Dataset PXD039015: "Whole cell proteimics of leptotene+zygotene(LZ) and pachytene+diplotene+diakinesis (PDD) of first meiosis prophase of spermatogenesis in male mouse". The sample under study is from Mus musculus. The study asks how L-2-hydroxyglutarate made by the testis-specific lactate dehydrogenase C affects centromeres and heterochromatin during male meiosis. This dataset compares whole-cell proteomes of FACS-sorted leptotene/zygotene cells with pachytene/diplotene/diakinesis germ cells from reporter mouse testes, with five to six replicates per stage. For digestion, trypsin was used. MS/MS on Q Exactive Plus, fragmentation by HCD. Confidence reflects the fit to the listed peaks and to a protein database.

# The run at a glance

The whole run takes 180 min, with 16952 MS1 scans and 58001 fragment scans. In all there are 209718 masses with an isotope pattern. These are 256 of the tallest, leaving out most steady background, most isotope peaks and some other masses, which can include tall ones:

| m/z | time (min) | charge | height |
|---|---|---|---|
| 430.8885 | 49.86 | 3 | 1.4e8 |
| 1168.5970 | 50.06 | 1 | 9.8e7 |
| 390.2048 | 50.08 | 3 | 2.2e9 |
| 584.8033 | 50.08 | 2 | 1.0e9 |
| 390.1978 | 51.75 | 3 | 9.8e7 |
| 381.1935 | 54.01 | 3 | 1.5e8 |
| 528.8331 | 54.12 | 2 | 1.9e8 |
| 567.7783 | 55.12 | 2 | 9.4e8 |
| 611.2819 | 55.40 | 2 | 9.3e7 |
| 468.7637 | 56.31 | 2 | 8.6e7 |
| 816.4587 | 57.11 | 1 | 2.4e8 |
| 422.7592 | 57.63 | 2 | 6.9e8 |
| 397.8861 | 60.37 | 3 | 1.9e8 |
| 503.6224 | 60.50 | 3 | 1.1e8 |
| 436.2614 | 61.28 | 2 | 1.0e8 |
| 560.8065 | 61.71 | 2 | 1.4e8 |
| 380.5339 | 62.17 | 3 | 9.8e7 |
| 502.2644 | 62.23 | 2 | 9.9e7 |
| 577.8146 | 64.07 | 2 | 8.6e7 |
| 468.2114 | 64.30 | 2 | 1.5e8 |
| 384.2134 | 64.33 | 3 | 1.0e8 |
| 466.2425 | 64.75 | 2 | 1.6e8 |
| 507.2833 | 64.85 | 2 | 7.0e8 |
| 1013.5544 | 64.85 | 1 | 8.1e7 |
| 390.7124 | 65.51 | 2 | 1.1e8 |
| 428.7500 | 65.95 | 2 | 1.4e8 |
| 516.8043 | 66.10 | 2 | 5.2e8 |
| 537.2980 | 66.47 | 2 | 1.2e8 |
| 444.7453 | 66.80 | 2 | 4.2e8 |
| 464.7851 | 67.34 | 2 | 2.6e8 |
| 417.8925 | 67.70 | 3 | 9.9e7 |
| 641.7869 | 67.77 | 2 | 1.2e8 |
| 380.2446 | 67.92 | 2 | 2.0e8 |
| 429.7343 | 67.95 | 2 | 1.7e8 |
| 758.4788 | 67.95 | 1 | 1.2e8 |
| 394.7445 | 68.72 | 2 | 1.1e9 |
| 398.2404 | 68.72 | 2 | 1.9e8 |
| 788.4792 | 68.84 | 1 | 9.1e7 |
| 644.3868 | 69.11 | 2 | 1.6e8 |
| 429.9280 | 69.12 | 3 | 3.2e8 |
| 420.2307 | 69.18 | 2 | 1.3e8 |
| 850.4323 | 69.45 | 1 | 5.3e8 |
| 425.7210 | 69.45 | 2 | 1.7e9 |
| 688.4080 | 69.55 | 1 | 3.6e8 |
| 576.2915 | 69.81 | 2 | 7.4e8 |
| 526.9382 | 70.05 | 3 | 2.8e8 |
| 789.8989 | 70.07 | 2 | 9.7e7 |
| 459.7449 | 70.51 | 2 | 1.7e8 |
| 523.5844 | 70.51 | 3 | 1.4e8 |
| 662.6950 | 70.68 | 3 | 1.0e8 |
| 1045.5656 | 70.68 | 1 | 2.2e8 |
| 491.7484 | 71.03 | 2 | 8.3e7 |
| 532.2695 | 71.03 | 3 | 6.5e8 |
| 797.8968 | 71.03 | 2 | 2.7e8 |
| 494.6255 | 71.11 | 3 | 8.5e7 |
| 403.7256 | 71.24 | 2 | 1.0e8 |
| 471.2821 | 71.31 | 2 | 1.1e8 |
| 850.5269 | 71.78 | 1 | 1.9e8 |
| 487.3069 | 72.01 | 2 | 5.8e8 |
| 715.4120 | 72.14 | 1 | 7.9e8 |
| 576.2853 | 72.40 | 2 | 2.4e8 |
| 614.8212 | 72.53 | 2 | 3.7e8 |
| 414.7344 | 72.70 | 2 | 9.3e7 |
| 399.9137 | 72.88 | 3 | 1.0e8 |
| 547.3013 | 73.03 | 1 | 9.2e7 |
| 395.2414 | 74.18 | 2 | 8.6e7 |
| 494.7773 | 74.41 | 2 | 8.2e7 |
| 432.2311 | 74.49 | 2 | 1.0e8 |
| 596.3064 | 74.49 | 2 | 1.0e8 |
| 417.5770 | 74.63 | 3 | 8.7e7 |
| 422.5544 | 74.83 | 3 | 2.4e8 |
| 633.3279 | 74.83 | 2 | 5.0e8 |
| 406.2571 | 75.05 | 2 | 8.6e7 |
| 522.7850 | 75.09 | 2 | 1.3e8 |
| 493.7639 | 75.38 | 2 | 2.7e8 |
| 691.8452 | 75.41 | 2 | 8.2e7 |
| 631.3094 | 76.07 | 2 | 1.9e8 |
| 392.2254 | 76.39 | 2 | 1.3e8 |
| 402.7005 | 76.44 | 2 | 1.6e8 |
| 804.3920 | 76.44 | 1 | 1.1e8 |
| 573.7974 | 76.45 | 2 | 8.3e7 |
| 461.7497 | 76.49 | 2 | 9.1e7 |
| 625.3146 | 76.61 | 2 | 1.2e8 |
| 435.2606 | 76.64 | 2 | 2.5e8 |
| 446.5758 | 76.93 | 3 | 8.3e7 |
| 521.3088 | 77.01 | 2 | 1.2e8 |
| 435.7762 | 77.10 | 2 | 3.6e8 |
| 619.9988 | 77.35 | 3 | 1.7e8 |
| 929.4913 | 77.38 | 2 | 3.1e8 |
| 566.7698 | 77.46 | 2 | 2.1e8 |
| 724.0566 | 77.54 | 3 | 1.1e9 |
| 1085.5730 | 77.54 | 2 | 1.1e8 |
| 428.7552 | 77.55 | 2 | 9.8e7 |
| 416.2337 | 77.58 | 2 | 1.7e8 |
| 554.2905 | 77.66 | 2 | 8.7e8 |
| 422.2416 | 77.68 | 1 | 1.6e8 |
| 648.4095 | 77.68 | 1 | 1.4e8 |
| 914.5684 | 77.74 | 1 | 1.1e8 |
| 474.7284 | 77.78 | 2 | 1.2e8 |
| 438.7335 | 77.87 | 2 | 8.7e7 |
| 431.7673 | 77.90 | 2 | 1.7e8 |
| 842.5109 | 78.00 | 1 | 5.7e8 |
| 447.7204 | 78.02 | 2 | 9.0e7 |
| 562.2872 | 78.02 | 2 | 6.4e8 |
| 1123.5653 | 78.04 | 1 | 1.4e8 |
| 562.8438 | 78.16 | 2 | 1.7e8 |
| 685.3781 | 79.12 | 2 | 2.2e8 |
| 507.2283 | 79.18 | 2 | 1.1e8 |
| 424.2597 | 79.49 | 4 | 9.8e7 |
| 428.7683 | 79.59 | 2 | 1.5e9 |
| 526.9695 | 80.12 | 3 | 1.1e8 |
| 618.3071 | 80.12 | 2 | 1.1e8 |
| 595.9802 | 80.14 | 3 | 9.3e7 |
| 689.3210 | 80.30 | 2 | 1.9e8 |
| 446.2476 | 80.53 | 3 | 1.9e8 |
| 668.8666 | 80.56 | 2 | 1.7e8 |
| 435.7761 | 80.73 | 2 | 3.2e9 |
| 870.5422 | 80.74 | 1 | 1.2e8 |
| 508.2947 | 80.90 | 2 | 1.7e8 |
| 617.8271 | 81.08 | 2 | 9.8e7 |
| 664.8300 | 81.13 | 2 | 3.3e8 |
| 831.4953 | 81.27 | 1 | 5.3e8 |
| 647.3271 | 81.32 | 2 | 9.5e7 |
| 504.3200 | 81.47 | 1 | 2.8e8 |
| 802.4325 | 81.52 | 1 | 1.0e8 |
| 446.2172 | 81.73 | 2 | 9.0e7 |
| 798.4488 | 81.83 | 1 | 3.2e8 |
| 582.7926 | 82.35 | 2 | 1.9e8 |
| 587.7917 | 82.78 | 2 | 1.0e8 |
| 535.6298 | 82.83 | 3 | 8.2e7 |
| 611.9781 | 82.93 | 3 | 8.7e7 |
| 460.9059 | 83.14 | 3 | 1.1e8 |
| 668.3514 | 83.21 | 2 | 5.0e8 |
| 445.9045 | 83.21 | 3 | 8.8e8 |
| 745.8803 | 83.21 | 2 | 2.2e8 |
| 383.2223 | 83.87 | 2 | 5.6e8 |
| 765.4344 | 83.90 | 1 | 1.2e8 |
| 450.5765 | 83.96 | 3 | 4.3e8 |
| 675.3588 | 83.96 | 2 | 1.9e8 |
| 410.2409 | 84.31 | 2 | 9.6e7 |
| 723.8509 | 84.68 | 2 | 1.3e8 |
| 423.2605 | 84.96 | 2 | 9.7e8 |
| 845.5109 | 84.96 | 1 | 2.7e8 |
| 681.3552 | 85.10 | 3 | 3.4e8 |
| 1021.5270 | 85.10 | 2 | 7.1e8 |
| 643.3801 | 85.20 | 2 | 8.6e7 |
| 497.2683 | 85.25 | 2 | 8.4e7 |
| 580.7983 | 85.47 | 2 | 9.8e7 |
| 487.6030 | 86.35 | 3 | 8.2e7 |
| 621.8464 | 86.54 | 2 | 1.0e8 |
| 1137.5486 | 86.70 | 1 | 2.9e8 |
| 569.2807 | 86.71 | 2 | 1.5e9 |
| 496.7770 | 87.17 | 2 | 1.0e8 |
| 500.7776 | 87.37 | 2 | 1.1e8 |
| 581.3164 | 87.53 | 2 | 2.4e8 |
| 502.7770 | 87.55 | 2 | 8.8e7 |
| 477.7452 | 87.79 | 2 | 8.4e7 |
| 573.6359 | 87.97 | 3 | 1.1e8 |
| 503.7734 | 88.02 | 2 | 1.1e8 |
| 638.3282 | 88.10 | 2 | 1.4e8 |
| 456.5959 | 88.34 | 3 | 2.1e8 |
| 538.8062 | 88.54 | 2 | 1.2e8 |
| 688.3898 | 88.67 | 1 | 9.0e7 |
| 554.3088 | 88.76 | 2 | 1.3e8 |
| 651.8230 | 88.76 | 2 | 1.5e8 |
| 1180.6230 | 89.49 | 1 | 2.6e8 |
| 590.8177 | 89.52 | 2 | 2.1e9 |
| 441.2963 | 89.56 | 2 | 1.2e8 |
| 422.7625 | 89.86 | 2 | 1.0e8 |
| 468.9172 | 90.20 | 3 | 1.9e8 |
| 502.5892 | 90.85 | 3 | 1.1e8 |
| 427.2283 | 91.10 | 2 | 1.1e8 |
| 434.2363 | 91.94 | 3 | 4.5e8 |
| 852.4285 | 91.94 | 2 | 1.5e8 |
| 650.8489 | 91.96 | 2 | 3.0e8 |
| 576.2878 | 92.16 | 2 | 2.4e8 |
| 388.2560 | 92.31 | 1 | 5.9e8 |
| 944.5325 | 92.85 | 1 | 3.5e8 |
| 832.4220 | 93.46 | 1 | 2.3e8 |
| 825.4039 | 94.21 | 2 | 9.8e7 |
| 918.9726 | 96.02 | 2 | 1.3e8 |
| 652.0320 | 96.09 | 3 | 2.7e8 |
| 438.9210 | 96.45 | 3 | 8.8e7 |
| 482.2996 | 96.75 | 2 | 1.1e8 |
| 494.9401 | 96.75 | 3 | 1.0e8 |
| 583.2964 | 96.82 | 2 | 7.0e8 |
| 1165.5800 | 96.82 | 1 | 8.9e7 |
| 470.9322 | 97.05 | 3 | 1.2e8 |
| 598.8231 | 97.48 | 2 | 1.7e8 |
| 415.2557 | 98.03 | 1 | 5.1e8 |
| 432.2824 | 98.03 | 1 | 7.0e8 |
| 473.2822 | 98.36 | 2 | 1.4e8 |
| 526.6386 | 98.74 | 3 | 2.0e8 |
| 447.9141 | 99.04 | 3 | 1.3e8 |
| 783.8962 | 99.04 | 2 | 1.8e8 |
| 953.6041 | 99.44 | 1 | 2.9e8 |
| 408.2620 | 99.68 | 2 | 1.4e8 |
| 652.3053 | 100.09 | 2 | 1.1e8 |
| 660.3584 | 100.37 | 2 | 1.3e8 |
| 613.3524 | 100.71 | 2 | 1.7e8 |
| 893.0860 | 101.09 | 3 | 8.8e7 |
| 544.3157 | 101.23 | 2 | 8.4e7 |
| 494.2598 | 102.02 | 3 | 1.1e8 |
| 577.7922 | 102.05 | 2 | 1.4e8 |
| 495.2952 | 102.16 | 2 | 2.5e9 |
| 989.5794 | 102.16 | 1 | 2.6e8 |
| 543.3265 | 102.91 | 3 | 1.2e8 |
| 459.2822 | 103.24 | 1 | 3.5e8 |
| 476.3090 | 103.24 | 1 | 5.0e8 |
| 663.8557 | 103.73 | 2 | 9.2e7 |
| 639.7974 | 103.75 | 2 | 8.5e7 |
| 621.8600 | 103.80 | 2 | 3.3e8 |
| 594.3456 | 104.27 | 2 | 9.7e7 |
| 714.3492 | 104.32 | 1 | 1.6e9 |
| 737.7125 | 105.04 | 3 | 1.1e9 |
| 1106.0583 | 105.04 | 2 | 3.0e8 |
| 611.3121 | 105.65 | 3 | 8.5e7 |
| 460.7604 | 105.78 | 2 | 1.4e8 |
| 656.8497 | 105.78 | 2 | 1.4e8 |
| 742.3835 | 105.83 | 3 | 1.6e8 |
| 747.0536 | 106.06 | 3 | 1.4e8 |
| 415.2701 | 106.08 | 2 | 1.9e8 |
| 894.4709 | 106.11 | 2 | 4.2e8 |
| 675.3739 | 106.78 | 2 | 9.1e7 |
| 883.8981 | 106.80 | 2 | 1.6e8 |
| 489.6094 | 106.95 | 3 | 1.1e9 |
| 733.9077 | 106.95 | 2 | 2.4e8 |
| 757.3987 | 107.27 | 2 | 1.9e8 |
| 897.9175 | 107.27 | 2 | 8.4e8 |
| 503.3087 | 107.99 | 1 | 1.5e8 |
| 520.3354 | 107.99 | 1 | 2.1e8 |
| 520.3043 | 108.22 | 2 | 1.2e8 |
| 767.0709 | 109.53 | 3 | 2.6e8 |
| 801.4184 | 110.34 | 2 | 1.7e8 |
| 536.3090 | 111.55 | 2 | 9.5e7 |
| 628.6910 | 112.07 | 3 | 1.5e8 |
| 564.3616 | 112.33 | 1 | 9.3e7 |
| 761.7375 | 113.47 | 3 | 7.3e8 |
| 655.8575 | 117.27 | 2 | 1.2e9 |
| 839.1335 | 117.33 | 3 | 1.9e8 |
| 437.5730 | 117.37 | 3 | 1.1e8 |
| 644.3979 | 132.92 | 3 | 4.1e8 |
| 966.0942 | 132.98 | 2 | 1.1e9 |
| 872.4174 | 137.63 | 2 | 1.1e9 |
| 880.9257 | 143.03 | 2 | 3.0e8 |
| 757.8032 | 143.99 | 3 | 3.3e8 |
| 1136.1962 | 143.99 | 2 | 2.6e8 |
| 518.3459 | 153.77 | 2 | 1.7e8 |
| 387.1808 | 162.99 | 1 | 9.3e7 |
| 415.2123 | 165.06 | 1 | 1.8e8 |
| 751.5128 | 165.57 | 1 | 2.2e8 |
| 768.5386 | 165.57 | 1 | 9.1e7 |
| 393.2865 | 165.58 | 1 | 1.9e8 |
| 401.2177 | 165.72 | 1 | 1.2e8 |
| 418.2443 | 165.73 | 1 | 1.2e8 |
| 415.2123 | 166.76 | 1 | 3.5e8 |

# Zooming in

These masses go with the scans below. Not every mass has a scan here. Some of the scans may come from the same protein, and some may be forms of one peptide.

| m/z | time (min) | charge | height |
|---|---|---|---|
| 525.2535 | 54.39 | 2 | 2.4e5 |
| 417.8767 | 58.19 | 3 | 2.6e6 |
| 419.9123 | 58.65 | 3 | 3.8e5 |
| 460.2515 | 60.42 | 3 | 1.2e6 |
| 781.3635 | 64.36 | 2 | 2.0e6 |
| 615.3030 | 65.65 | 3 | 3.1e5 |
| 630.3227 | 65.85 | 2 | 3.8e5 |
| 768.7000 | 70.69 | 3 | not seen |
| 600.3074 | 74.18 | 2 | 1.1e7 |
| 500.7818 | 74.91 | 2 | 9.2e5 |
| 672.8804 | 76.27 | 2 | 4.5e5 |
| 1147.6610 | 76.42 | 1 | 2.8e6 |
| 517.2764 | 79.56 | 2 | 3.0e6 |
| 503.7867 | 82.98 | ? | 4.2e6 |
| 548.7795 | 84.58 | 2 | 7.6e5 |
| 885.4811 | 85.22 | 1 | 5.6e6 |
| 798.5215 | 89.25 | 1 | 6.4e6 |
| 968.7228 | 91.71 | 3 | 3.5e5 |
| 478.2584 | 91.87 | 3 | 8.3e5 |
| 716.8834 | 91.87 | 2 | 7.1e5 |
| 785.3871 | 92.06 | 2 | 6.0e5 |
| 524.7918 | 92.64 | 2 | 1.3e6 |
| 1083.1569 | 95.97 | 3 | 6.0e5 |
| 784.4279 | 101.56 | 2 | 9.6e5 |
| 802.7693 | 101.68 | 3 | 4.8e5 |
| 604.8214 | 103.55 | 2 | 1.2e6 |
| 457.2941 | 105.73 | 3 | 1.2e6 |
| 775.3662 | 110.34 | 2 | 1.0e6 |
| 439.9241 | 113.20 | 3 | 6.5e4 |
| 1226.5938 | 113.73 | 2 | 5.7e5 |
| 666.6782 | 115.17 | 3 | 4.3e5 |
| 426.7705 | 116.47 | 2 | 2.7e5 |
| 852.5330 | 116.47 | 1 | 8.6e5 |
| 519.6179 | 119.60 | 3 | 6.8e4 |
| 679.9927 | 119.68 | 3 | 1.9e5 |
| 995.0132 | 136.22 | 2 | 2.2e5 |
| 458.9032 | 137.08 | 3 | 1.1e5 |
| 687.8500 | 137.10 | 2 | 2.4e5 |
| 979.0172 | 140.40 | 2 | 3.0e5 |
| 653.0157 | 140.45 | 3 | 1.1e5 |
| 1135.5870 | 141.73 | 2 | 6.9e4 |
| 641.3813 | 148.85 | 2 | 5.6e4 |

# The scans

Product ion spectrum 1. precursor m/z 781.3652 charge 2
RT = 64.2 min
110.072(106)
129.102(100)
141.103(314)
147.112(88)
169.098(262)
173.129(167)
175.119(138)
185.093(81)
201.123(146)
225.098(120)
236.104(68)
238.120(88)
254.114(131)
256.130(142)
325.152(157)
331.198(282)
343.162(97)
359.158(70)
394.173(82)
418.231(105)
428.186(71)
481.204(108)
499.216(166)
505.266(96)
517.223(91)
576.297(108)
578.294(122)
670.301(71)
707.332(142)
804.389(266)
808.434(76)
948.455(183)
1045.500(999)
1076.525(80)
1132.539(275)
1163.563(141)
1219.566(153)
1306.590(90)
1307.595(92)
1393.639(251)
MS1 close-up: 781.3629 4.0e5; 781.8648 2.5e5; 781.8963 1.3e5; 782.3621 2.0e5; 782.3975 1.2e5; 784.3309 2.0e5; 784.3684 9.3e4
Proposed peptide: APSSSSPGSPMASSPSK, near certain
What each peak is:
ion	m/z
y11	1045.50
a2	141.10
y3	331.20
y12	1132.54
y8	804.39
b2	169.10
y15	1393.64
y10	948.46
b6-H2O	499.22
b4-H2O	325.15
y13	1219.57
y7	707.33
b3	256.13
y6	576.30
y4	418.23
y1-H2O	129.10
b4	343.16
y5	505.27
y14+i	1307.60
b6	517.22
y14	1306.59
y1	147.11
b3-H2O	238.12
internal PS	185.09
internal PSSS	359.16

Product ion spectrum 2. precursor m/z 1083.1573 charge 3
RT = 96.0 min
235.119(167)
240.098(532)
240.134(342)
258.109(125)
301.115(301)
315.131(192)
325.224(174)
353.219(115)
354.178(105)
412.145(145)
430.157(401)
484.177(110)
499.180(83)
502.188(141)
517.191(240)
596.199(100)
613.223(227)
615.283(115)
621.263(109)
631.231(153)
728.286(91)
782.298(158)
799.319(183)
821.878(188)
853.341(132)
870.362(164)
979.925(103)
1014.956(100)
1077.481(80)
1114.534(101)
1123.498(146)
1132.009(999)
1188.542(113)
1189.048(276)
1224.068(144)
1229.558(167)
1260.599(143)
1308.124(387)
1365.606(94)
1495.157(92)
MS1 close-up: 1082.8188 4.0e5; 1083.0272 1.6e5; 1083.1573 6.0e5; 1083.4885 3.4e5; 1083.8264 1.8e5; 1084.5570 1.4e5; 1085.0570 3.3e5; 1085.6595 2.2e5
Proposed peptide: unidentified

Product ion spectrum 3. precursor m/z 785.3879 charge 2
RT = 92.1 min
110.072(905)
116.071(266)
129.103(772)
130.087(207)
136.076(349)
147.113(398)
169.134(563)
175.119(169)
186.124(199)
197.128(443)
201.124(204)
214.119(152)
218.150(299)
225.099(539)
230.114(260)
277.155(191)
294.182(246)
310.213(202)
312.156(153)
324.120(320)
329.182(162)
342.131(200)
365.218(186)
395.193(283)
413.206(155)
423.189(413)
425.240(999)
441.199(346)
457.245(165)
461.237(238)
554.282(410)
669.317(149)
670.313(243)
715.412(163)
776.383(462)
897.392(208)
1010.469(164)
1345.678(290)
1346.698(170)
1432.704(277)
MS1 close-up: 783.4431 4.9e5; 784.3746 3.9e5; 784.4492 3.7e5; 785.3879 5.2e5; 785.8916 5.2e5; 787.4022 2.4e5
Proposed peptide: HSMANLENIVNEAK, near certain
What each peak is:
ion	m/z
immonium H	110.07
y1-H2O	129.10
b2	225.10
p-H2O(2+)	776.38
y1	147.11
y2	218.15
y12	1345.68
y13	1432.70
y4	461.24
b8	897.39
y1-NH3	130.09
y2-NH3	201.12
b9	1010.47
y3-H2O	329.18

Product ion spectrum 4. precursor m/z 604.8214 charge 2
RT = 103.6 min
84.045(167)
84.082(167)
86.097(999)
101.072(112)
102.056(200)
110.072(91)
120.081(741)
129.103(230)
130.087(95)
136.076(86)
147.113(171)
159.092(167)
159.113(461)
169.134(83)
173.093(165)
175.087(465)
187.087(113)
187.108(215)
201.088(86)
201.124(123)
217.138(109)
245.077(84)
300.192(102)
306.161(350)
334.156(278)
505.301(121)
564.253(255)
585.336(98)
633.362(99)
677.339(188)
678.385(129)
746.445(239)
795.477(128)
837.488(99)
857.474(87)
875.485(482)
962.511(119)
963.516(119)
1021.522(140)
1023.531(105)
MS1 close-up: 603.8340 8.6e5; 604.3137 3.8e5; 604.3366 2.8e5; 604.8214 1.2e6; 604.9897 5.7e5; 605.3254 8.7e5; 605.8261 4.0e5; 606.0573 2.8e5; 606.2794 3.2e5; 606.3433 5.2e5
Proposed peptide: FWELQGSTLK, near certain
What each peak is:
ion	m/z
immonium L/I	86.10
immonium F	120.08
y8	875.49
a2	306.16
b2	334.16
y7	746.45
y1-H2O	129.10
immonium E	102.06
y1	147.11
immonium K-NH3	84.08
immonium E-H2O	84.05
immonium W	159.09
y5	505.30
immonium Q	101.07
y6	633.36
y1-NH3	130.09
y8-H2O	857.47

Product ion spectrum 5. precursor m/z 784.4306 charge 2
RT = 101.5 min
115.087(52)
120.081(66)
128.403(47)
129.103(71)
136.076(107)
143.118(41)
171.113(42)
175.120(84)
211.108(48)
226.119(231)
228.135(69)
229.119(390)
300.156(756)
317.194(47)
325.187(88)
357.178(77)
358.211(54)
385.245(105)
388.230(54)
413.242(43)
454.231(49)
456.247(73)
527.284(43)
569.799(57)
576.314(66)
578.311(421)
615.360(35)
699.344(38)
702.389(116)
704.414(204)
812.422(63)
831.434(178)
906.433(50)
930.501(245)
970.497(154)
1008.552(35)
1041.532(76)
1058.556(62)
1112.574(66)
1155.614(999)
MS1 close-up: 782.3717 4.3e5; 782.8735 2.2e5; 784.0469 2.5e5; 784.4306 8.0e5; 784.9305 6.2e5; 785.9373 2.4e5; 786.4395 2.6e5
Proposed peptide: LDALPQVESQVAAAR, near certain
What each peak is:
ion	m/z
y11	1155.61
b3	300.16
y11(2+)	578.31
b2	229.12
y9	930.50
internal PQ	226.12
y8	831.43
y7	702.39
a4	385.25
internal PQV	325.19
y1	175.12
internal QVE	357.18
y10-NH3	1041.53
internal QV	228.14
y10	1058.56
y11-NH3(2+)	569.80
y4	388.23
internal PQVE	454.23
b2-H2O	211.11
y3	317.19
b4	413.24
internal VA	171.11
internal VA-CO	143.12
y6	615.36

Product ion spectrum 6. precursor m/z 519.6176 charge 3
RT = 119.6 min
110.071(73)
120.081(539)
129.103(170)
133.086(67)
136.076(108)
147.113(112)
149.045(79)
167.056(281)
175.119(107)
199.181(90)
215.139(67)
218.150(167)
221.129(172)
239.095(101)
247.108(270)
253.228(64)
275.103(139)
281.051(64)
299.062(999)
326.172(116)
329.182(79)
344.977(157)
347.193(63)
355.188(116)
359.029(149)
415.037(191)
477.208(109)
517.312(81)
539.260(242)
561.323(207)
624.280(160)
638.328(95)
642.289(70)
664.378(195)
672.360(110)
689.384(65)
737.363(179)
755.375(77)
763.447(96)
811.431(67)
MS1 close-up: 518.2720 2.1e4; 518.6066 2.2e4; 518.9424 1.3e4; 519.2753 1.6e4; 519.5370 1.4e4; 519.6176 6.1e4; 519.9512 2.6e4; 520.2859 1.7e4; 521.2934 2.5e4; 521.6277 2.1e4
Proposed peptide: EDIHFILQTLEAK, near certain
What each peak is:
ion	m/z
immonium F	120.08
y5	561.32
b6-H2O	737.36
y1-H2O	129.10
y2	218.15
b5-H2O	624.28
y1	147.11
y6-NH3	672.36
b4-H2O	477.21
y3-H2O	329.18
b6	755.38
immonium H	110.07
b5	642.29
y6	689.38
y3	347.19

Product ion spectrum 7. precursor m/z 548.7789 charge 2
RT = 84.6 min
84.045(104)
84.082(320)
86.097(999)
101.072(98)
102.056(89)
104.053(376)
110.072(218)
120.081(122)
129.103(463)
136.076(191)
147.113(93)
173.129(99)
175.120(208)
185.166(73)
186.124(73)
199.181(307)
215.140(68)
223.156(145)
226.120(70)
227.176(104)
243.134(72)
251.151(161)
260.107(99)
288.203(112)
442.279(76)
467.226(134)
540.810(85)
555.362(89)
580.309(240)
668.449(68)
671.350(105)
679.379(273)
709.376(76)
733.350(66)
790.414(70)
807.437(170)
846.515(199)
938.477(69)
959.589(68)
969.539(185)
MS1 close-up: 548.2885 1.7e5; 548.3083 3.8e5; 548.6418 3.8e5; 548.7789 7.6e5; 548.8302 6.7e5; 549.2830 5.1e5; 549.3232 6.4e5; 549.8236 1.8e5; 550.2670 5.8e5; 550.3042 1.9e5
Proposed peptide: ASMQVLYER, near certain
What each peak is:
ion	m/z
immonium L/I	86.10
immonium M	104.05
y5	679.38
y4	580.31
y1	175.12
immonium Y	136.08
y6	807.44
y3	467.23
immonium E-H2O	84.05
internal MQ	260.11
immonium Q	101.07
immonium E	102.06
y6-NH3	790.41
y7	938.48

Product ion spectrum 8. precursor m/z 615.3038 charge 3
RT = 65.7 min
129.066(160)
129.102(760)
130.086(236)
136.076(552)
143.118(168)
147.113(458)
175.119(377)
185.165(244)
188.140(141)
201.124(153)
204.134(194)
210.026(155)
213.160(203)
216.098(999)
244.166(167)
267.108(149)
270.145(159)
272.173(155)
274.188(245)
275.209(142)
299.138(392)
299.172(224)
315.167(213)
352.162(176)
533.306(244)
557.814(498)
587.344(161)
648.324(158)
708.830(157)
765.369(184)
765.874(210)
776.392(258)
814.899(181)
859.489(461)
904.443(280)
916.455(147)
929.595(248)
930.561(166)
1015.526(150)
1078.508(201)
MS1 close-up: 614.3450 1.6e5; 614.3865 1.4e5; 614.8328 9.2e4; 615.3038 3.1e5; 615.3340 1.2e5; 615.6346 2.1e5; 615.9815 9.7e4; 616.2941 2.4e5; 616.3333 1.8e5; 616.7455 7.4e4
Proposed peptide: TNVINSHTNQSDGSTLR, very likely
What each peak is:
ion	m/z
b2	216.10
y1	175.12
y5	533.31
b3	315.17
y14(2+)+i	765.87
y10	1078.51
y14(2+)	765.37
y15(2+)	814.90
y6	648.32
y13(2+)	708.83

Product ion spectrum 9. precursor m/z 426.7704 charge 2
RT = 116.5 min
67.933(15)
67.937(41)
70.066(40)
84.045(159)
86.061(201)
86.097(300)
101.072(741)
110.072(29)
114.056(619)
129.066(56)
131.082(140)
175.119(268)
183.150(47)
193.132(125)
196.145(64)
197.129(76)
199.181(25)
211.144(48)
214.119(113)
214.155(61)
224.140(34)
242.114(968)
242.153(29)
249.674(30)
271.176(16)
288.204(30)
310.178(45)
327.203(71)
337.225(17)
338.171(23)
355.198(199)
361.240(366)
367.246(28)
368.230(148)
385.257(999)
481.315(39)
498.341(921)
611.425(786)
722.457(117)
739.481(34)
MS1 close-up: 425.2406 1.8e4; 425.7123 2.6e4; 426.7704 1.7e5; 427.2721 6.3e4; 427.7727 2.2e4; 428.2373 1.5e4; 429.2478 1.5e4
Proposed peptide: [Acetyl]-AQILPIR, near certain
What each peak is:
ion	m/z
y3	385.26
b2	242.11
y4	498.34
y5	611.43
immonium Q	101.07
b1	114.06
immonium L/I	86.10
y1	175.12
a1	86.06
b3	355.20
immonium Q-NH3	84.05
y3-NH3	368.23
y6-NH3	722.46
a2	214.12
a3	327.20
internal LP	211.14
internal LP-CO	183.15
immonium P	70.07
y4-NH3	481.32
y6	739.48
y4(2+)	249.67
y2	288.20
y3-H2O	367.25
b3-NH3	338.17
y2-NH3	271.18

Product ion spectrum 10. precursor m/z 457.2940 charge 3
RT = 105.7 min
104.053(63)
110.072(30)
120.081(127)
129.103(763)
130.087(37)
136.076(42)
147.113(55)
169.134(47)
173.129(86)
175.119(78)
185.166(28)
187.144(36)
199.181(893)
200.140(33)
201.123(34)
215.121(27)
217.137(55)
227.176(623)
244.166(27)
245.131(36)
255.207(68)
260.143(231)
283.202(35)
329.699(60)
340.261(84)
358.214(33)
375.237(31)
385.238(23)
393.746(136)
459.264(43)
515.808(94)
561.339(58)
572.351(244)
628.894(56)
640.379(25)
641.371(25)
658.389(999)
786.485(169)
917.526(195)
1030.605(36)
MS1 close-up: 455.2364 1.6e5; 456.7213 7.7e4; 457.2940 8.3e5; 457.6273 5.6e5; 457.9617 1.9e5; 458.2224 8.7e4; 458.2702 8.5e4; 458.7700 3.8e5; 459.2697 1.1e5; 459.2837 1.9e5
Proposed peptide: ILLLMKPSVLSR, near certain
What each peak is:
ion	m/z
y6	658.39
a2	199.18
b2	227.18
y10(2+)	572.35
internal MK	260.14
y8	917.53
y7	786.49
y7(2+)	393.75
y9(2+)	515.81
internal LS-CO	173.13
b3	340.26
y1	175.12
immonium M	104.05
y6(2+)	329.70
y5	561.34
y11(2+)	628.89
internal LM-CO	217.14
y8(2+)	459.26
y9	1030.61
internal LM	245.13
internal LS	201.12
internal LLM	358.21
y3	375.24
y6-H2O	640.38

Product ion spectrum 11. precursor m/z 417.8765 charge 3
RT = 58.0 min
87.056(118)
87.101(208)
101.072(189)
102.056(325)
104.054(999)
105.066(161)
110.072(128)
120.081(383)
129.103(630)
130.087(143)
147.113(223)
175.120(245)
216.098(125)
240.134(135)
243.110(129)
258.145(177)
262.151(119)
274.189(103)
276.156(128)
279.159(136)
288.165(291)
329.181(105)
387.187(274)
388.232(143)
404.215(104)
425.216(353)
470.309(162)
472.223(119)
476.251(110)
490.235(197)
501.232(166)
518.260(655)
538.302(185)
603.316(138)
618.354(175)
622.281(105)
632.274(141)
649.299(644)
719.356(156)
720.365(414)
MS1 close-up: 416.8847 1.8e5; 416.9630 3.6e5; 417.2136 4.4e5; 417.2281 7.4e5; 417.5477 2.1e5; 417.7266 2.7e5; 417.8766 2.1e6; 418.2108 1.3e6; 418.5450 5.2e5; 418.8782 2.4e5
Proposed peptide: GGREDQALYSR, very likely
What each peak is:
ion	m/z
y6-NH3	720.37
y3	425.22
immonium E	102.06
y1	175.12
immonium Q	101.07
y4	538.30
y2	262.15
a2	87.06

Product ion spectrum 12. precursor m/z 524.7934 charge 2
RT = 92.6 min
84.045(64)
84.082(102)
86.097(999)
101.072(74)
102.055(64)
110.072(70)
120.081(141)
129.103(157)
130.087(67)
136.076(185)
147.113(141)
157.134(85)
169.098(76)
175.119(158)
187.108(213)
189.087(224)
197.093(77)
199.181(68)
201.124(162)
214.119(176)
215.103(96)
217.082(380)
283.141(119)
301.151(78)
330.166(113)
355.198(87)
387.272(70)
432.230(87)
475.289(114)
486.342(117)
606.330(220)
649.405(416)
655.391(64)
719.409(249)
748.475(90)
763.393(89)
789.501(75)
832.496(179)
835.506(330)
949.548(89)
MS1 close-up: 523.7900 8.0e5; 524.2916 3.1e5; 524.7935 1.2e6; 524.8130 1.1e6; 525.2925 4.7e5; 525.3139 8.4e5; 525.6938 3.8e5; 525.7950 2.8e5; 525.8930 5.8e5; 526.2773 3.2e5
Proposed peptide: SEILMSLQK, near certain
What each peak is:
ion	m/z
immonium L/I	86.10
b2	217.08
y6	719.41
a2	189.09
y5	606.33
y7	832.50
internal SL	201.12
y1-H2O	129.10
y1	147.11
y4	475.29
b3	330.17
immonium K-NH3	84.08
immonium Q	101.07
y1-NH3	130.09
immonium E-H2O	84.05
immonium E	102.06

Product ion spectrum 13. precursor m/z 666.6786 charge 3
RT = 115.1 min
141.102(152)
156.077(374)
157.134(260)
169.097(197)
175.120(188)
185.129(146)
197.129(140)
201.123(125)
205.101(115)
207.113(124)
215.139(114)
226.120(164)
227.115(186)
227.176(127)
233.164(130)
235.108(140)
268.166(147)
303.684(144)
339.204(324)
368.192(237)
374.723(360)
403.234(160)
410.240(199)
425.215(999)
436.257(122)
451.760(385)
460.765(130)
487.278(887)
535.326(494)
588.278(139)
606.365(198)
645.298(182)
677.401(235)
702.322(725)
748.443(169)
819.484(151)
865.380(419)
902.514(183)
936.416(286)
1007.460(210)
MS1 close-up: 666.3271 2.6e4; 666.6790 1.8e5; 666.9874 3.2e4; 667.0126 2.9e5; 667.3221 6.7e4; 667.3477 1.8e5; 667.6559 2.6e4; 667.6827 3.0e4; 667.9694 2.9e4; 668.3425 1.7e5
Proposed peptide: not identified

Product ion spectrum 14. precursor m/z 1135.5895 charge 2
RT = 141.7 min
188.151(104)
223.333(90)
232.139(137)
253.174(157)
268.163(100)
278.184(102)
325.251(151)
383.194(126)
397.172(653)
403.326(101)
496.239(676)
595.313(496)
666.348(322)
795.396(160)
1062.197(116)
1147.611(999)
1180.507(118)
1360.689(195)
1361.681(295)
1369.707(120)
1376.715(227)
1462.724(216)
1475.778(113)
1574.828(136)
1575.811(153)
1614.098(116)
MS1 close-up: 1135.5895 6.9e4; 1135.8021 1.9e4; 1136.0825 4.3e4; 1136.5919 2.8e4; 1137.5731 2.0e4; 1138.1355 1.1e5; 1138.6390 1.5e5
Proposed peptide: [Gln->pyro-Glu]-QADVVVAEVTQPSLGVGYELGR, very likely
What each peak is:
ion	m/z
y11	1147.61
b5	496.24
b4	397.17
b6	595.31
b7	666.35
y13	1376.72
b8	795.40
y2	232.14
y14	1475.78

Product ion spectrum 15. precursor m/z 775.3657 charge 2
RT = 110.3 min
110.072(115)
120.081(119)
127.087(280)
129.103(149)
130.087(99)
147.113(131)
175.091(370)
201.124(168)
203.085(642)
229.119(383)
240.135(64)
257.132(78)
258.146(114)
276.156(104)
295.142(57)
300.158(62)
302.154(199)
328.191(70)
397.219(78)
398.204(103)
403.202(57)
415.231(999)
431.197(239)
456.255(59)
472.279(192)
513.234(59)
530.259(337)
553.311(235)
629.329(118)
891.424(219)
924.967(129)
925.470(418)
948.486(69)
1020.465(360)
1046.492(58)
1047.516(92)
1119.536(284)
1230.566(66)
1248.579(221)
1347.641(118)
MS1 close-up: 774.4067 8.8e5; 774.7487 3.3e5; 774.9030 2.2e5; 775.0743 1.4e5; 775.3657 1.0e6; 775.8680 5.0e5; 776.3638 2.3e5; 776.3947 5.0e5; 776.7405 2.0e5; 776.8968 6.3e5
Proposed peptide: AMVEVEDFVDPNGK, near certain
What each peak is:
ion	m/z
y4	415.23
b2	203.09
internal VE	229.12
a2	175.09
b9	1020.47
y10	1119.54
b4	431.20
y11	1248.58
y8	891.42
b3	302.15
internal VE-CO	201.12
y1-H2O	129.10
y1	147.11
immonium F	120.08
y6	629.33
y12	1347.64
y4-NH3	398.20
y1-NH3	130.09
y4-H2O	397.22
internal VEV	328.19
y11-H2O	1230.57
y5-NH3	513.23
a4	403.20

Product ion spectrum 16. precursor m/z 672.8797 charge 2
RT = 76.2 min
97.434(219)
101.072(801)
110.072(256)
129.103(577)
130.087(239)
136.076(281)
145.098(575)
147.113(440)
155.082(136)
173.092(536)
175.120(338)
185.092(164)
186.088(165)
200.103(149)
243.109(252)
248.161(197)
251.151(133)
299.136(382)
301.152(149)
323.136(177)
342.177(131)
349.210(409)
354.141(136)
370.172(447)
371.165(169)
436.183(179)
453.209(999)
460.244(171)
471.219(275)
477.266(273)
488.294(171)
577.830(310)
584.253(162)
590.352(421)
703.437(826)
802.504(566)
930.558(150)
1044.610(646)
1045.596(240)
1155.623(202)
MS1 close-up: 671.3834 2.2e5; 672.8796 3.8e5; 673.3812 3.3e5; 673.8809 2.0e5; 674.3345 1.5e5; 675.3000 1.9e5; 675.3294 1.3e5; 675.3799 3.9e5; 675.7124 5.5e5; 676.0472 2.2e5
Proposed peptide: TAQNQVLLQTTK, near certain
What each peak is:
ion	m/z
y6	703.44
immonium Q	101.07
y9	1044.61
y1-H2O	129.10
a2	145.10
y7	802.50
b2	173.09
y1	147.11
y5	590.35
y3	349.21
y10-H2O(2+)	577.83
y4	477.27
internal QN	243.11
y1-NH3	130.09
y2	248.16
y4-NH3	460.24
internal QNQ	371.17
y8	930.56
b3	301.15
internal AQ	200.10
b2-H2O	155.08
internal NQV	342.18

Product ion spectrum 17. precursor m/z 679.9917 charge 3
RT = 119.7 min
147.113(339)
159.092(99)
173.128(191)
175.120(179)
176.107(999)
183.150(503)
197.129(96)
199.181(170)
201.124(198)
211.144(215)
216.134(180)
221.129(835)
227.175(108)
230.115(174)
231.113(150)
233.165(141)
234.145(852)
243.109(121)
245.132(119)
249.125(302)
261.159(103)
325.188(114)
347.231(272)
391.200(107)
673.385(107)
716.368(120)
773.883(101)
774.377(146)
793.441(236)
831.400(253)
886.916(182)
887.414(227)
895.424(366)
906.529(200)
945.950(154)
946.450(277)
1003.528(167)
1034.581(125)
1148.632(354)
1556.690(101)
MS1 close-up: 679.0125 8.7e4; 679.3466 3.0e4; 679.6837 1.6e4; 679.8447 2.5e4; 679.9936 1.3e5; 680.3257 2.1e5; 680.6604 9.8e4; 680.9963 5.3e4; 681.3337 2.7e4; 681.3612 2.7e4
Proposed peptide: FTQDDYDRFENFLISK, near certain
What each peak is:
ion	m/z
y2	234.15
a2	221.13
y14(2+)	895.42
y1	147.11
b2	249.13
y15(2+)+i	946.45
y3	347.23
y13(2+)	831.40
y14-NH3(2+)+i	887.41
internal IS	201.12
internal IS-CO	173.13
y14-NH3(2+)	886.92
y2-H2O	216.13
internal TQ	230.12
internal LI-CO	199.18
y15(2+)	945.95
b2-H2O	231.11
y12(2+)+i	774.38
internal FL-CO	233.17
y11(2+)	716.37
internal LI	227.18
internal FL	261.16
y12(2+)	773.88

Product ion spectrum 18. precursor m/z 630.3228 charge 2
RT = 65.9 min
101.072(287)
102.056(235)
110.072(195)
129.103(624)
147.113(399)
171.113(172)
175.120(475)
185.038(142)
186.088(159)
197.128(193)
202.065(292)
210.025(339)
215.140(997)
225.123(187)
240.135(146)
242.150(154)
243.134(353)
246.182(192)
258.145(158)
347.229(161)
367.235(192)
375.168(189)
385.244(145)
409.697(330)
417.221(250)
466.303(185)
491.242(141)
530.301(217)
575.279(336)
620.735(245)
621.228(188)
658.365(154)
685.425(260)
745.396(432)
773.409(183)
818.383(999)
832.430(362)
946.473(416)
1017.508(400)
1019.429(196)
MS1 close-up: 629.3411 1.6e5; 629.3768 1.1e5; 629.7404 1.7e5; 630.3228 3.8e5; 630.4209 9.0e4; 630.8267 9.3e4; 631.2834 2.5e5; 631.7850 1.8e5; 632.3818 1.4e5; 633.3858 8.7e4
Proposed peptide: ELANSSQLNQR, near certain
What each peak is:
ion	m/z
a2	215.14
y1	175.12
y6	745.40
y8	946.47
y9	1017.51
y7	832.43
b2	243.13
immonium Q	101.07
y3	417.22
a1	102.06
y4	530.30
b2-H2O	225.12
y5	658.37

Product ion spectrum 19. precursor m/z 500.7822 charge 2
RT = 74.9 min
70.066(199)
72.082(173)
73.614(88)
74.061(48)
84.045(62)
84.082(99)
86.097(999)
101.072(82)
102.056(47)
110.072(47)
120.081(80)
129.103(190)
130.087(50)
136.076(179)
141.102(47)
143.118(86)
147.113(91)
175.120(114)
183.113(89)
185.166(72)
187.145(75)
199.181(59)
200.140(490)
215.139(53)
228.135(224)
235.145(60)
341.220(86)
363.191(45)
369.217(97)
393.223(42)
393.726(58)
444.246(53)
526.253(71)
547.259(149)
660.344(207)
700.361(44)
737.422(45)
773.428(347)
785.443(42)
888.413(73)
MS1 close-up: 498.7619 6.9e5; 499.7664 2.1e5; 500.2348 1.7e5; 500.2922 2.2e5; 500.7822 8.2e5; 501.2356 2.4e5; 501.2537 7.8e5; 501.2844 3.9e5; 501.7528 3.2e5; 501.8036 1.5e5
Proposed peptide: NILLSNGNR, very likely
What each peak is:
ion	m/z
immonium L/I	86.10
a2	200.14
y7	773.43
b2	228.14
y6	660.34
y5	547.26
y1	175.12
b3	341.22

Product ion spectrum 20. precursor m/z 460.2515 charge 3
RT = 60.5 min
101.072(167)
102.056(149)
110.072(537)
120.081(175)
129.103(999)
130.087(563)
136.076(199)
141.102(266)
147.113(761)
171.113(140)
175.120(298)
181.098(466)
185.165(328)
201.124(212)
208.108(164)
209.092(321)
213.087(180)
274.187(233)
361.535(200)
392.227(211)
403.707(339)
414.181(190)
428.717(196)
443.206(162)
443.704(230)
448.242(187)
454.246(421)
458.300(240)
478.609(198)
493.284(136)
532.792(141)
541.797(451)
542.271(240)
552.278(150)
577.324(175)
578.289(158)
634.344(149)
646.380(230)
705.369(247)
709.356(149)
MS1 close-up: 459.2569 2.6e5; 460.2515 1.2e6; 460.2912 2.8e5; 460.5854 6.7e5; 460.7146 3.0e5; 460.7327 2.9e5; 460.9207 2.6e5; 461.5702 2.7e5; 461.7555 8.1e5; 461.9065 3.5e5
Proposed peptide: QPAPTTHSTPTIK, near certain
What each peak is:
ion	m/z
y1-H2O	129.10
y1	147.11
y1-NH3	130.09
immonium H	110.07
y10(2+)	541.80
p-H2O(3+)	454.25
b2-NH3	209.09
y4	458.30
y6	646.38
y7(2+)	392.23
y10(3+)	361.54
y11(2+)	577.32
a1	101.07
b2-H2O	208.11
b6-H2O	578.29
y10-H2O(2+)	532.79

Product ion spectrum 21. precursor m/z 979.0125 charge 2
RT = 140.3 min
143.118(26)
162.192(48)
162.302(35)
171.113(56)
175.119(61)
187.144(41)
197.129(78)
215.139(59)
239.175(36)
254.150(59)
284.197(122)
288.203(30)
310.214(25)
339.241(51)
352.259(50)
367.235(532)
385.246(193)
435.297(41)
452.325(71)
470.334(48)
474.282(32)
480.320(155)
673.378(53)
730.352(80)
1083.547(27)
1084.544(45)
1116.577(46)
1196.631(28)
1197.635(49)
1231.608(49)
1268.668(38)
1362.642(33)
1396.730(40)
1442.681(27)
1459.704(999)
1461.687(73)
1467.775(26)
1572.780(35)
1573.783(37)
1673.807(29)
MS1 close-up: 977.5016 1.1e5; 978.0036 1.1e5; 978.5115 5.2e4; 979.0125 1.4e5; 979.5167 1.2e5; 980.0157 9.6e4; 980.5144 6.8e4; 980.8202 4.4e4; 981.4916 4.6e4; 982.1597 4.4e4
Proposed peptide: GLLTIPMDNTEVAQWLR, very likely
What each peak is:
ion	m/z
y12	1459.70
b4-H2O	367.24
b4	385.25
b5-H2O	480.32
b3	284.20
y12(2+)	730.35
internal LT-H2O	197.13
y1	175.12
internal LT	215.14
b2	171.11
y5	673.38
y10	1231.61
y9	1116.58
internal LT-CO	187.14
y13+i	1573.78
y13	1572.78
y11	1362.64
y3	474.28
y2	288.20
y12-NH3	1442.68
a2	143.12

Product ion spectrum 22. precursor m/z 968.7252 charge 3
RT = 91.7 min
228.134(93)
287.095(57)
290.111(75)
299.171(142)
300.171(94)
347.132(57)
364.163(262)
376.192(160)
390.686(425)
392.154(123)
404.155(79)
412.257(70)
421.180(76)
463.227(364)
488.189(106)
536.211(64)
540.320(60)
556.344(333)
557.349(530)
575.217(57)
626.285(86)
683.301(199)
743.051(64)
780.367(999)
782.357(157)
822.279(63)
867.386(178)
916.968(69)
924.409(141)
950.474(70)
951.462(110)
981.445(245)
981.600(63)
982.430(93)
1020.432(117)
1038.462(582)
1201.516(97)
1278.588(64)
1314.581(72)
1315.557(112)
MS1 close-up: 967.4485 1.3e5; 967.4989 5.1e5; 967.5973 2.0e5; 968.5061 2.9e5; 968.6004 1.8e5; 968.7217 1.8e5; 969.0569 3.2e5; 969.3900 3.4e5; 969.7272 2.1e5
Proposed peptide: GGGGYGGSGDGYNGFGNDGGYGGGSPGYSGGSR, very likely
What each peak is:
ion	m/z
y8	780.37
y12	1038.46
y8(2+)	390.69
y5	463.23
y11	981.45
y7	683.30
y9	867.39
y4	376.19
y10	924.41
b5	392.15
y12-H2O	1020.43
y15	1315.56
b7-H2O	488.19
y13	1201.52
y6	626.29
b8-H2O	575.22
internal GND	287.10

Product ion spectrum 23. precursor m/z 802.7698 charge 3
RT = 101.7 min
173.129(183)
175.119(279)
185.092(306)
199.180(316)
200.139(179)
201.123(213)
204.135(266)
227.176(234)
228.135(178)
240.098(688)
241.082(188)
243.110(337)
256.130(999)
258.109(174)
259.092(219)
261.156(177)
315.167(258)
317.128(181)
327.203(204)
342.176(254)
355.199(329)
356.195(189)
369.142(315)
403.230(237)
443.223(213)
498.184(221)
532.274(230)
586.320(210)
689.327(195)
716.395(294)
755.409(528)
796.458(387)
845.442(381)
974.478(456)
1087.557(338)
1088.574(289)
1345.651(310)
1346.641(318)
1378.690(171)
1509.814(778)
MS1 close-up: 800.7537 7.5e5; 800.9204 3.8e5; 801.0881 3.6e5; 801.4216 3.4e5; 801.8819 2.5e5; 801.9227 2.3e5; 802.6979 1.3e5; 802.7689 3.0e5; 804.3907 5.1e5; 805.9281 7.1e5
Proposed peptide: SPAVSLNQVPGAMASAKPLPEVNK picked at isotope +1, very likely
What each peak is:
ion	m/z
b3	256.13
y15	1509.81
y15(2+)	755.41
y7	796.46
b18-NH3(2+)	845.44
b4	355.20
b2	185.09
internal SLN	315.17
internal NQV	342.18
internal SLNQ	443.22
y5	586.32
a4	327.20
internal LNQ	356.20
a3	228.14
y2	261.16

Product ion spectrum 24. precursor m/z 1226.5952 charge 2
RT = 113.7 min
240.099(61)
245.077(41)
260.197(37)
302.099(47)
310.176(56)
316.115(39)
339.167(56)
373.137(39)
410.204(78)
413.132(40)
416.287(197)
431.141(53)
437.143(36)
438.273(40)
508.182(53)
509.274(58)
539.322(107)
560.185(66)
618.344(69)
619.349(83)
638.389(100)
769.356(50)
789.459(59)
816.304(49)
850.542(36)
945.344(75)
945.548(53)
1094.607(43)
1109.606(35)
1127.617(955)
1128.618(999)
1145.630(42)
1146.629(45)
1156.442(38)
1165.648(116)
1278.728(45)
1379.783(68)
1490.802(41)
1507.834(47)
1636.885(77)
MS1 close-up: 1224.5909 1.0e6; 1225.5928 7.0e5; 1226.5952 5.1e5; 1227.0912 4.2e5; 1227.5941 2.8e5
Proposed peptide: [Acetyl]-SGEDEQQEQTIAEDLVVTKYK, near certain
What each peak is:
ion	m/z
y10	1165.65
y4	539.32
y5	638.39
y14	1636.89
b8	945.34
y12	1379.78
b5	560.19
y2	310.18
b4	431.14
b7	816.30
internal GED	302.10
y13	1507.83
y11	1278.73
y9	1094.61
y13-NH3	1490.80
b4-H2O	413.13
y3	438.27
b3	316.12
internal DEQ	373.14
b10-H2O	1156.44
y7	850.54

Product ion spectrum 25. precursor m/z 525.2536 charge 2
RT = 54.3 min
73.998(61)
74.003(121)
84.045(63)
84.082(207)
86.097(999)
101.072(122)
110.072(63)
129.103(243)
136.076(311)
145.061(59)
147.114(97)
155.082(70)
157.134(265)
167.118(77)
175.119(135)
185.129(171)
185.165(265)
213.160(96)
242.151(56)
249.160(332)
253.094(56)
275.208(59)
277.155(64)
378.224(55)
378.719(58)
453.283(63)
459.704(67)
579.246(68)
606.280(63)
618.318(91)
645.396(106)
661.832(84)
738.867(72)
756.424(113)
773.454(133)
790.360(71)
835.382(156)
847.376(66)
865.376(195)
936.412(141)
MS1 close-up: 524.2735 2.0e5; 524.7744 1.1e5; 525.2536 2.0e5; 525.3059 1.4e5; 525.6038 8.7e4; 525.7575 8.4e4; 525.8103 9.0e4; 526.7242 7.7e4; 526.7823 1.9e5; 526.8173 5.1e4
Proposed peptide: IAGTQGDMEK, near certain
What each peak is:
ion	m/z
immonium L/I	86.10
a2	157.13
y1-H2O	129.10
immonium K-NH3	84.08
y8	865.38
b2	185.13
y9	936.41
immonium Q	101.07
y1	147.11
b2-H2O	167.12
y5	579.25
y9-H2O(2+)	459.70
immonium E-H2O	84.05
b3	242.15

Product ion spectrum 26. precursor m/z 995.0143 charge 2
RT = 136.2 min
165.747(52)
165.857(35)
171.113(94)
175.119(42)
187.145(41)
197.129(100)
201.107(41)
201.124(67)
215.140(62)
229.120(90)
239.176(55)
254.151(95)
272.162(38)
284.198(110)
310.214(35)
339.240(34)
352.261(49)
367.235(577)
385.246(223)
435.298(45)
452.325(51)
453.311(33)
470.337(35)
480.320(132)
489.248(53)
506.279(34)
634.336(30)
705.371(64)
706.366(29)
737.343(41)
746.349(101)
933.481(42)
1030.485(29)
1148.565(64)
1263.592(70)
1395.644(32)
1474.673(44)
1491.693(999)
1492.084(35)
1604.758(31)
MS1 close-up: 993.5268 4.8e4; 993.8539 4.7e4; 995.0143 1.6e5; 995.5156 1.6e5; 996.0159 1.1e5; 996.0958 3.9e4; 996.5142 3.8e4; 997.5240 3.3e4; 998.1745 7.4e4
Compared with scan 21, the neutral mass is about 32.00 Da heavier. Shared peaks include that scan's b2, b3, b4 and y1. Moved by the same mass: scan 21's y3 to 506.28, y5 to 705.37, y9 to 1148.57, y10 to 1263.59, y12 to 1491.69.
Proposed peptide: GLLTIPMDNTEVAQW[Dioxidation]LR, very likely
What each peak is:
ion	m/z
y12	1491.69
b4-H2O	367.24
b4	385.25
b5-H2O	480.32
b3	284.20
y12(2+)	746.35
internal LT-H2O	197.13
b2	171.11
internal EV	229.12
y10	1263.59
internal EV-CO	201.12
y5	705.37
y9	1148.57
internal LT	215.14
y3-NH3	489.25
y12-NH3	1474.67
y7	933.48
y1	175.12
y12-H2O(2+)	737.34
internal LT-CO	187.15
y3	506.28
y13	1604.76
y4	634.34

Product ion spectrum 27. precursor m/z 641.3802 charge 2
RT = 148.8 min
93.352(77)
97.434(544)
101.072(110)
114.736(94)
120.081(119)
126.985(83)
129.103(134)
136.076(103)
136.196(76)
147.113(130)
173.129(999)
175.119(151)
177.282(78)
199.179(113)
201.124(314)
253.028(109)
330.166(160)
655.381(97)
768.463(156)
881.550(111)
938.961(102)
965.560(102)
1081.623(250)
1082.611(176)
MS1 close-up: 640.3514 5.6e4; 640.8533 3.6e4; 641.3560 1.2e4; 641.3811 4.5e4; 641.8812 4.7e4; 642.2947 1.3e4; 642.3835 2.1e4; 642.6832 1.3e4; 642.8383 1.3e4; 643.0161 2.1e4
Proposed peptide: SIEALIFTFLK, near certain
What each peak is:
ion	m/z
a2	173.13
b2	201.12
y9	1081.62
b3	330.17
y6	768.46
y1-H2O	129.10
y1	147.11
immonium F	120.08
y7	881.55
y5	655.38

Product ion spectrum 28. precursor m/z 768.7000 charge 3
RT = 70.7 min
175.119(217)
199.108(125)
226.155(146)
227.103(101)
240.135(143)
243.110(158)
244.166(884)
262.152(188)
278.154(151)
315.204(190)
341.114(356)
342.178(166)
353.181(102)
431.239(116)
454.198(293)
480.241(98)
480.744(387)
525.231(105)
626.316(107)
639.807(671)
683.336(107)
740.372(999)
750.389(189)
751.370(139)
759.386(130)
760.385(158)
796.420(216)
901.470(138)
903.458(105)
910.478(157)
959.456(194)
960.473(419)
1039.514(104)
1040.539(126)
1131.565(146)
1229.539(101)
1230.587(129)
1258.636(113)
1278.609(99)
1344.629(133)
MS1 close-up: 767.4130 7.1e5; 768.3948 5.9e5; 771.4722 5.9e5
Proposed peptide: ETARPGFEAVDGNPETNKSER, very likely
What each peak is:
ion	m/z
y8	960.47
y8(2+)	480.74
y1	175.12
b9	959.46
b5(2+)	278.15
y10	1131.57
b13	1344.63
b7	759.39
b12	1230.59
b10-H2O	1040.54
y11-NH3	1229.54
b9(2+)	480.24

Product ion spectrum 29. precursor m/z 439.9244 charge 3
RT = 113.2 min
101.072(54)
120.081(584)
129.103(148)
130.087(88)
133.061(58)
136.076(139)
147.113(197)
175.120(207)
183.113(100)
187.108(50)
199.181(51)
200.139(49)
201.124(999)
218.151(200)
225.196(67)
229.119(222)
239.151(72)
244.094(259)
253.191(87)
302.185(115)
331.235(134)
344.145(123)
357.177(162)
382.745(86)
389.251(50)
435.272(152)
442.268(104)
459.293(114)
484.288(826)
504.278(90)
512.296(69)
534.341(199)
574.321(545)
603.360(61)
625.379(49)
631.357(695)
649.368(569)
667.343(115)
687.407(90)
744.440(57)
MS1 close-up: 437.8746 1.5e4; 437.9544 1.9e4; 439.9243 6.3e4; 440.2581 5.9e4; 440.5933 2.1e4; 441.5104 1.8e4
Proposed peptide: VRLDFLDQLAK, near certain
What each peak is:
ion	m/z
y2-NH3	201.12
b4	484.29
b5	631.36
immonium F	120.08
y5	574.32
internal DQ	244.09
internal LD	229.12
y2	218.15
y1	147.11
internal LDQ	357.18
y1-H2O	129.10
y3	331.24
y4	459.29
y4-NH3	442.27
y6	687.41
y1-NH3	130.09
b2-NH3	239.15
a5	603.36
b6	744.44
immonium Q	101.07
y2-H2O	200.14

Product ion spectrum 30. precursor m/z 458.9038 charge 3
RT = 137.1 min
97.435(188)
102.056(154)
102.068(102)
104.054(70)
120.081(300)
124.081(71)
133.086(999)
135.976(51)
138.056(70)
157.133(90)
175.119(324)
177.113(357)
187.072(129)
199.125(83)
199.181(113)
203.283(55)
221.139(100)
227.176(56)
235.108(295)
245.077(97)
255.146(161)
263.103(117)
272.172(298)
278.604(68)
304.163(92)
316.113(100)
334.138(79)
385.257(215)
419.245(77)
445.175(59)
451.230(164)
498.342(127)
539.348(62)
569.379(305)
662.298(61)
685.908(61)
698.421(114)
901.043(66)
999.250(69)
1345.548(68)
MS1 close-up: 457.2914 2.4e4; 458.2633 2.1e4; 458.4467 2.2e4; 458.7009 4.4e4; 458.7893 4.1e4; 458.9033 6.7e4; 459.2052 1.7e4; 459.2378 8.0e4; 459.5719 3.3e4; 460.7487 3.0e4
Proposed peptide: DFADEVEAIIPR, near certain
What each peak is:
ion	m/z
y1	175.12
y5	569.38
immonium F	120.08
y2	272.17
a2	235.11
y3	385.26
y2-NH3	255.15
immonium E	102.06
y4	498.34
b2	263.10
y6	698.42
internal ADE	316.11
b3	334.14

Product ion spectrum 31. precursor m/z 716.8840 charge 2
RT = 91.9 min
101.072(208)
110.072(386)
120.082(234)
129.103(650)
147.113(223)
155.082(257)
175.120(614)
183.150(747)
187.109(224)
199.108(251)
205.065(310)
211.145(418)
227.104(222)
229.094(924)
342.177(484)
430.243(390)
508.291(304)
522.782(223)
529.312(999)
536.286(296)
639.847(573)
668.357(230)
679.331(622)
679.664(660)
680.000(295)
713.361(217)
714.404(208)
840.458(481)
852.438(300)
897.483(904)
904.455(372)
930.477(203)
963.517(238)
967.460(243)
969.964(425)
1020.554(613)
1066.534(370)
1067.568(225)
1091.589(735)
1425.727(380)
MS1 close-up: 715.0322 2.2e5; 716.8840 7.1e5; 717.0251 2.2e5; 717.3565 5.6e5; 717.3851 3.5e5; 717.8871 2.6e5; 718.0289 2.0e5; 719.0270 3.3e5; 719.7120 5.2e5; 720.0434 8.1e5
Proposed peptide: NNLAGAEELFARK, very likely
What each peak is:
ion	m/z
b2	229.09
y10	1091.59
y1-H2O	129.10
y9	1020.55
b3	342.18
immonium F	120.08
y1	147.11
Probable co-eluting peptide: PGPGGGLGPVDVPSAR/2 at m/z 716.88, with b2 155.08, y1 175.12, y4 430.24, y5 529.31, b7 536.29, y8 840.46, y9 897.48, b11 904.46

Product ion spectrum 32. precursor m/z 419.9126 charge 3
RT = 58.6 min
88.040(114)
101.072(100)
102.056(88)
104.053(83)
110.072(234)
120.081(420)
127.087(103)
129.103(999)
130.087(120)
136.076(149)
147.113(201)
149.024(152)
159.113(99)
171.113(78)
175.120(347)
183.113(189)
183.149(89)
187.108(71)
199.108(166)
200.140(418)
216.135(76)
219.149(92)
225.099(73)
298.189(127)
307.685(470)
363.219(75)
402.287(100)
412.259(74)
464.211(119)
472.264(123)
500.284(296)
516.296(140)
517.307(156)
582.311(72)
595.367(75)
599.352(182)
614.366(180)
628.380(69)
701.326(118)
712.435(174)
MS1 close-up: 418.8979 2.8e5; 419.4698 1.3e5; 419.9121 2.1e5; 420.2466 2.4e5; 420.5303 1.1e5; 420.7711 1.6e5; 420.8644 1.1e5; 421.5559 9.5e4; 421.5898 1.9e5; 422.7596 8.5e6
Proposed peptide: KSVLTDPDKVR, near certain
What each peak is:
ion	m/z
y5(2+)	307.69
y1	175.12
y4-NH3	500.28
y5	614.37
b2-NH3	199.11
y4	517.31
y8(2+)	472.26
immonium D	88.04
y3	402.29
b2	216.14

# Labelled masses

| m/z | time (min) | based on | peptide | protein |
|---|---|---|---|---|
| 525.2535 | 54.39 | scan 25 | IAGTQGDMEK | Neurl4 |
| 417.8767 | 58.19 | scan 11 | GGREDQALYSR | Dnph1 |
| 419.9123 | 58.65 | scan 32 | KSVLTDPDKVR | Kdm3a |
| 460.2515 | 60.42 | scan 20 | QPAPTTHSTPTIK | Heatr5b |
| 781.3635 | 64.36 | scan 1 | APSSSSPGSPMASSPSK | Gbf1 |
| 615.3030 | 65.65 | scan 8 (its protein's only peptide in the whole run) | TNVINSHTNQSDGSTLR | Rnf6 (rests on one peptide) |
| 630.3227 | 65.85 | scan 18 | ELANSSQLNQR | Ankrd31 |
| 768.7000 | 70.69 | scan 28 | ETARPGFEAVDGNPETNKSER | Gbf1 |
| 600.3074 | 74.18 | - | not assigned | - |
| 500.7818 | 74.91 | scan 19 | NILLSNGNR | Neurl4 |
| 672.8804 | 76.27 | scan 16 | TAQNQVLLQTTK | Ankrd31 |
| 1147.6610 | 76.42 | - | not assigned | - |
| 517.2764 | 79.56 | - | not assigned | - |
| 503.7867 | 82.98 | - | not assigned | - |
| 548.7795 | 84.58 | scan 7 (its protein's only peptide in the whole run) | ASMQVLYER | Fam135a (rests on one peptide) |
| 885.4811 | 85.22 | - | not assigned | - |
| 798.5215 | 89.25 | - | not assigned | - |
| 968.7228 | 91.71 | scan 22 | GGGGYGGSGDGYNGFGNDGGYGGGSPGYSGGSR | a variant or close relative of Hnrnpa1 |
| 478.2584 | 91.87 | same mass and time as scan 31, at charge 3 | NNLAGAEELFARK | Cltc |
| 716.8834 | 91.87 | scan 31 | NNLAGAEELFARK | Cltc |
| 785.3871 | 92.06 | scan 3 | HSMANLENIVNEAK | Kdm5a |
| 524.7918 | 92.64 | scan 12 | SEILMSLQK | Heatr5b |
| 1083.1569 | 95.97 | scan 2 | not assigned | - |
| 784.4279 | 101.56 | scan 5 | LDALPQVESQVAAAR | Kdm5a |
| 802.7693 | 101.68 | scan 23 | SPAVSLNQVPGAMASAKPLPEVNK picked at isotope +1 | Heatr5b |
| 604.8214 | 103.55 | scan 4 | FWELQGSTLK | Kdm5a |
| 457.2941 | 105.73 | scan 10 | ILLLMKPSVLSR | Gbf1 |
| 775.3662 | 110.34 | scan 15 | AMVEVEDFVDPNGK | Gbf1 |
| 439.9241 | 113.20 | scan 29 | VRLDFLDQLAK | Kdm5a |
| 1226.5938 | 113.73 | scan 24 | [Acetyl]-SGEDEQQEQTIAEDLVVTKYK | Pa2g4 |
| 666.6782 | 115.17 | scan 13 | not assigned | - |
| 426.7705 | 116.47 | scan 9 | [Acetyl]-AQILPIR | Cltc |
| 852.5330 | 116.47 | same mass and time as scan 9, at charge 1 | [Acetyl]-AQILPIR | Cltc |
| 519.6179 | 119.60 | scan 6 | EDIHFILQTLEAK | Rpp38 |
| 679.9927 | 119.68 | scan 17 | FTQDDYDRFENFLISK | Nlrp4c |
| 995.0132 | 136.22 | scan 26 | GLLTIPMDNTEVAQW[Dioxidation]LR | Gbf1 |
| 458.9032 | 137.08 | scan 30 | DFADEVEAIIPR | Rpp38 |
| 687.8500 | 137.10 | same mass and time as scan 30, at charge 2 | DFADEVEAIIPR | Rpp38 |
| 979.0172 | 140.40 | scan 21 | GLLTIPMDNTEVAQWLR | Gbf1 |
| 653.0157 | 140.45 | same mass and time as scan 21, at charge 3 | GLLTIPMDNTEVAQWLR | Gbf1 |
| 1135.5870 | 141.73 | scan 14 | [Gln->pyro-Glu]-QADVVVAEVTQPSLGVGYELGR | Dnph1 |
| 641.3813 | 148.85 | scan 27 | SIEALIFTFLK | Nlrp4c (or a close relative) |

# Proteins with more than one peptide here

- Scans 1, 10, 15, 21, 26 and 28: 5 peptides of Golgi-specific brefeldin A-resistance guanine nucleotide exchange factor 1 (Gbf1, Q6DFZ1). These scans cover residues 607-627, 725-741, 1046-1059, 1226-1237 and 1778-1794 of its 1861 residues.
- Scans 3, 4, 5 and 29: 4 peptides of Lysine-specific demethylase 5A (Kdm5a, Q3UXZ9). These scans cover residues 86-106, 969-982 and 1037-1051 of its 1690 residues.
- Scans 6 and 30: 2 peptides of Ribonuclease P protein subunit p38 (Rpp38, Q80UU2). These scans cover residues 39-51 and 183-194 of its 280 residues.
- Scans 9 and 31: 2 peptides of Clathrin heavy chain 1 (Cltc, Q68FD5). These scans cover residues 2-8 and 355-367 of its 1675 residues.
- Scans 11 and 14: 2 peptides of 5-hydroxymethyl-dUMP N-hydrolase (Dnph1, Q80VJ3). These scans cover residues 20-30 and 75-96 of its 173 residues.
- Scans 12, 20 and 23: 3 peptides of HEAT repeat-containing protein 5B (Heatr5b, Q8C547). These scans cover residues 154-162, 1562-1585 and 2052-2064 of its 2070 residues.
- Scans 16 and 18: 2 peptides of Ankyrin repeat domain-containing protein 31 (Ankrd31, A0A140LI88). These scans cover residues 102-113 and 1073-1083 of its 1857 residues.
- Scans 17 and 27: 2 peptides of NACHT, LRR and PYD domains-containing protein 4C (Nlrp4c, Q3TKR3). These scans cover residues 126-141 and 478-488 of its 982 residues. 1 of the peptides could also come from a close relative.
- Scans 19 and 25: 2 peptides of Neuralized-like protein 4 (Neurl4, Q5NCX5). These scans cover residues 1142-1150 and 1304-1313 of its 1563 residues.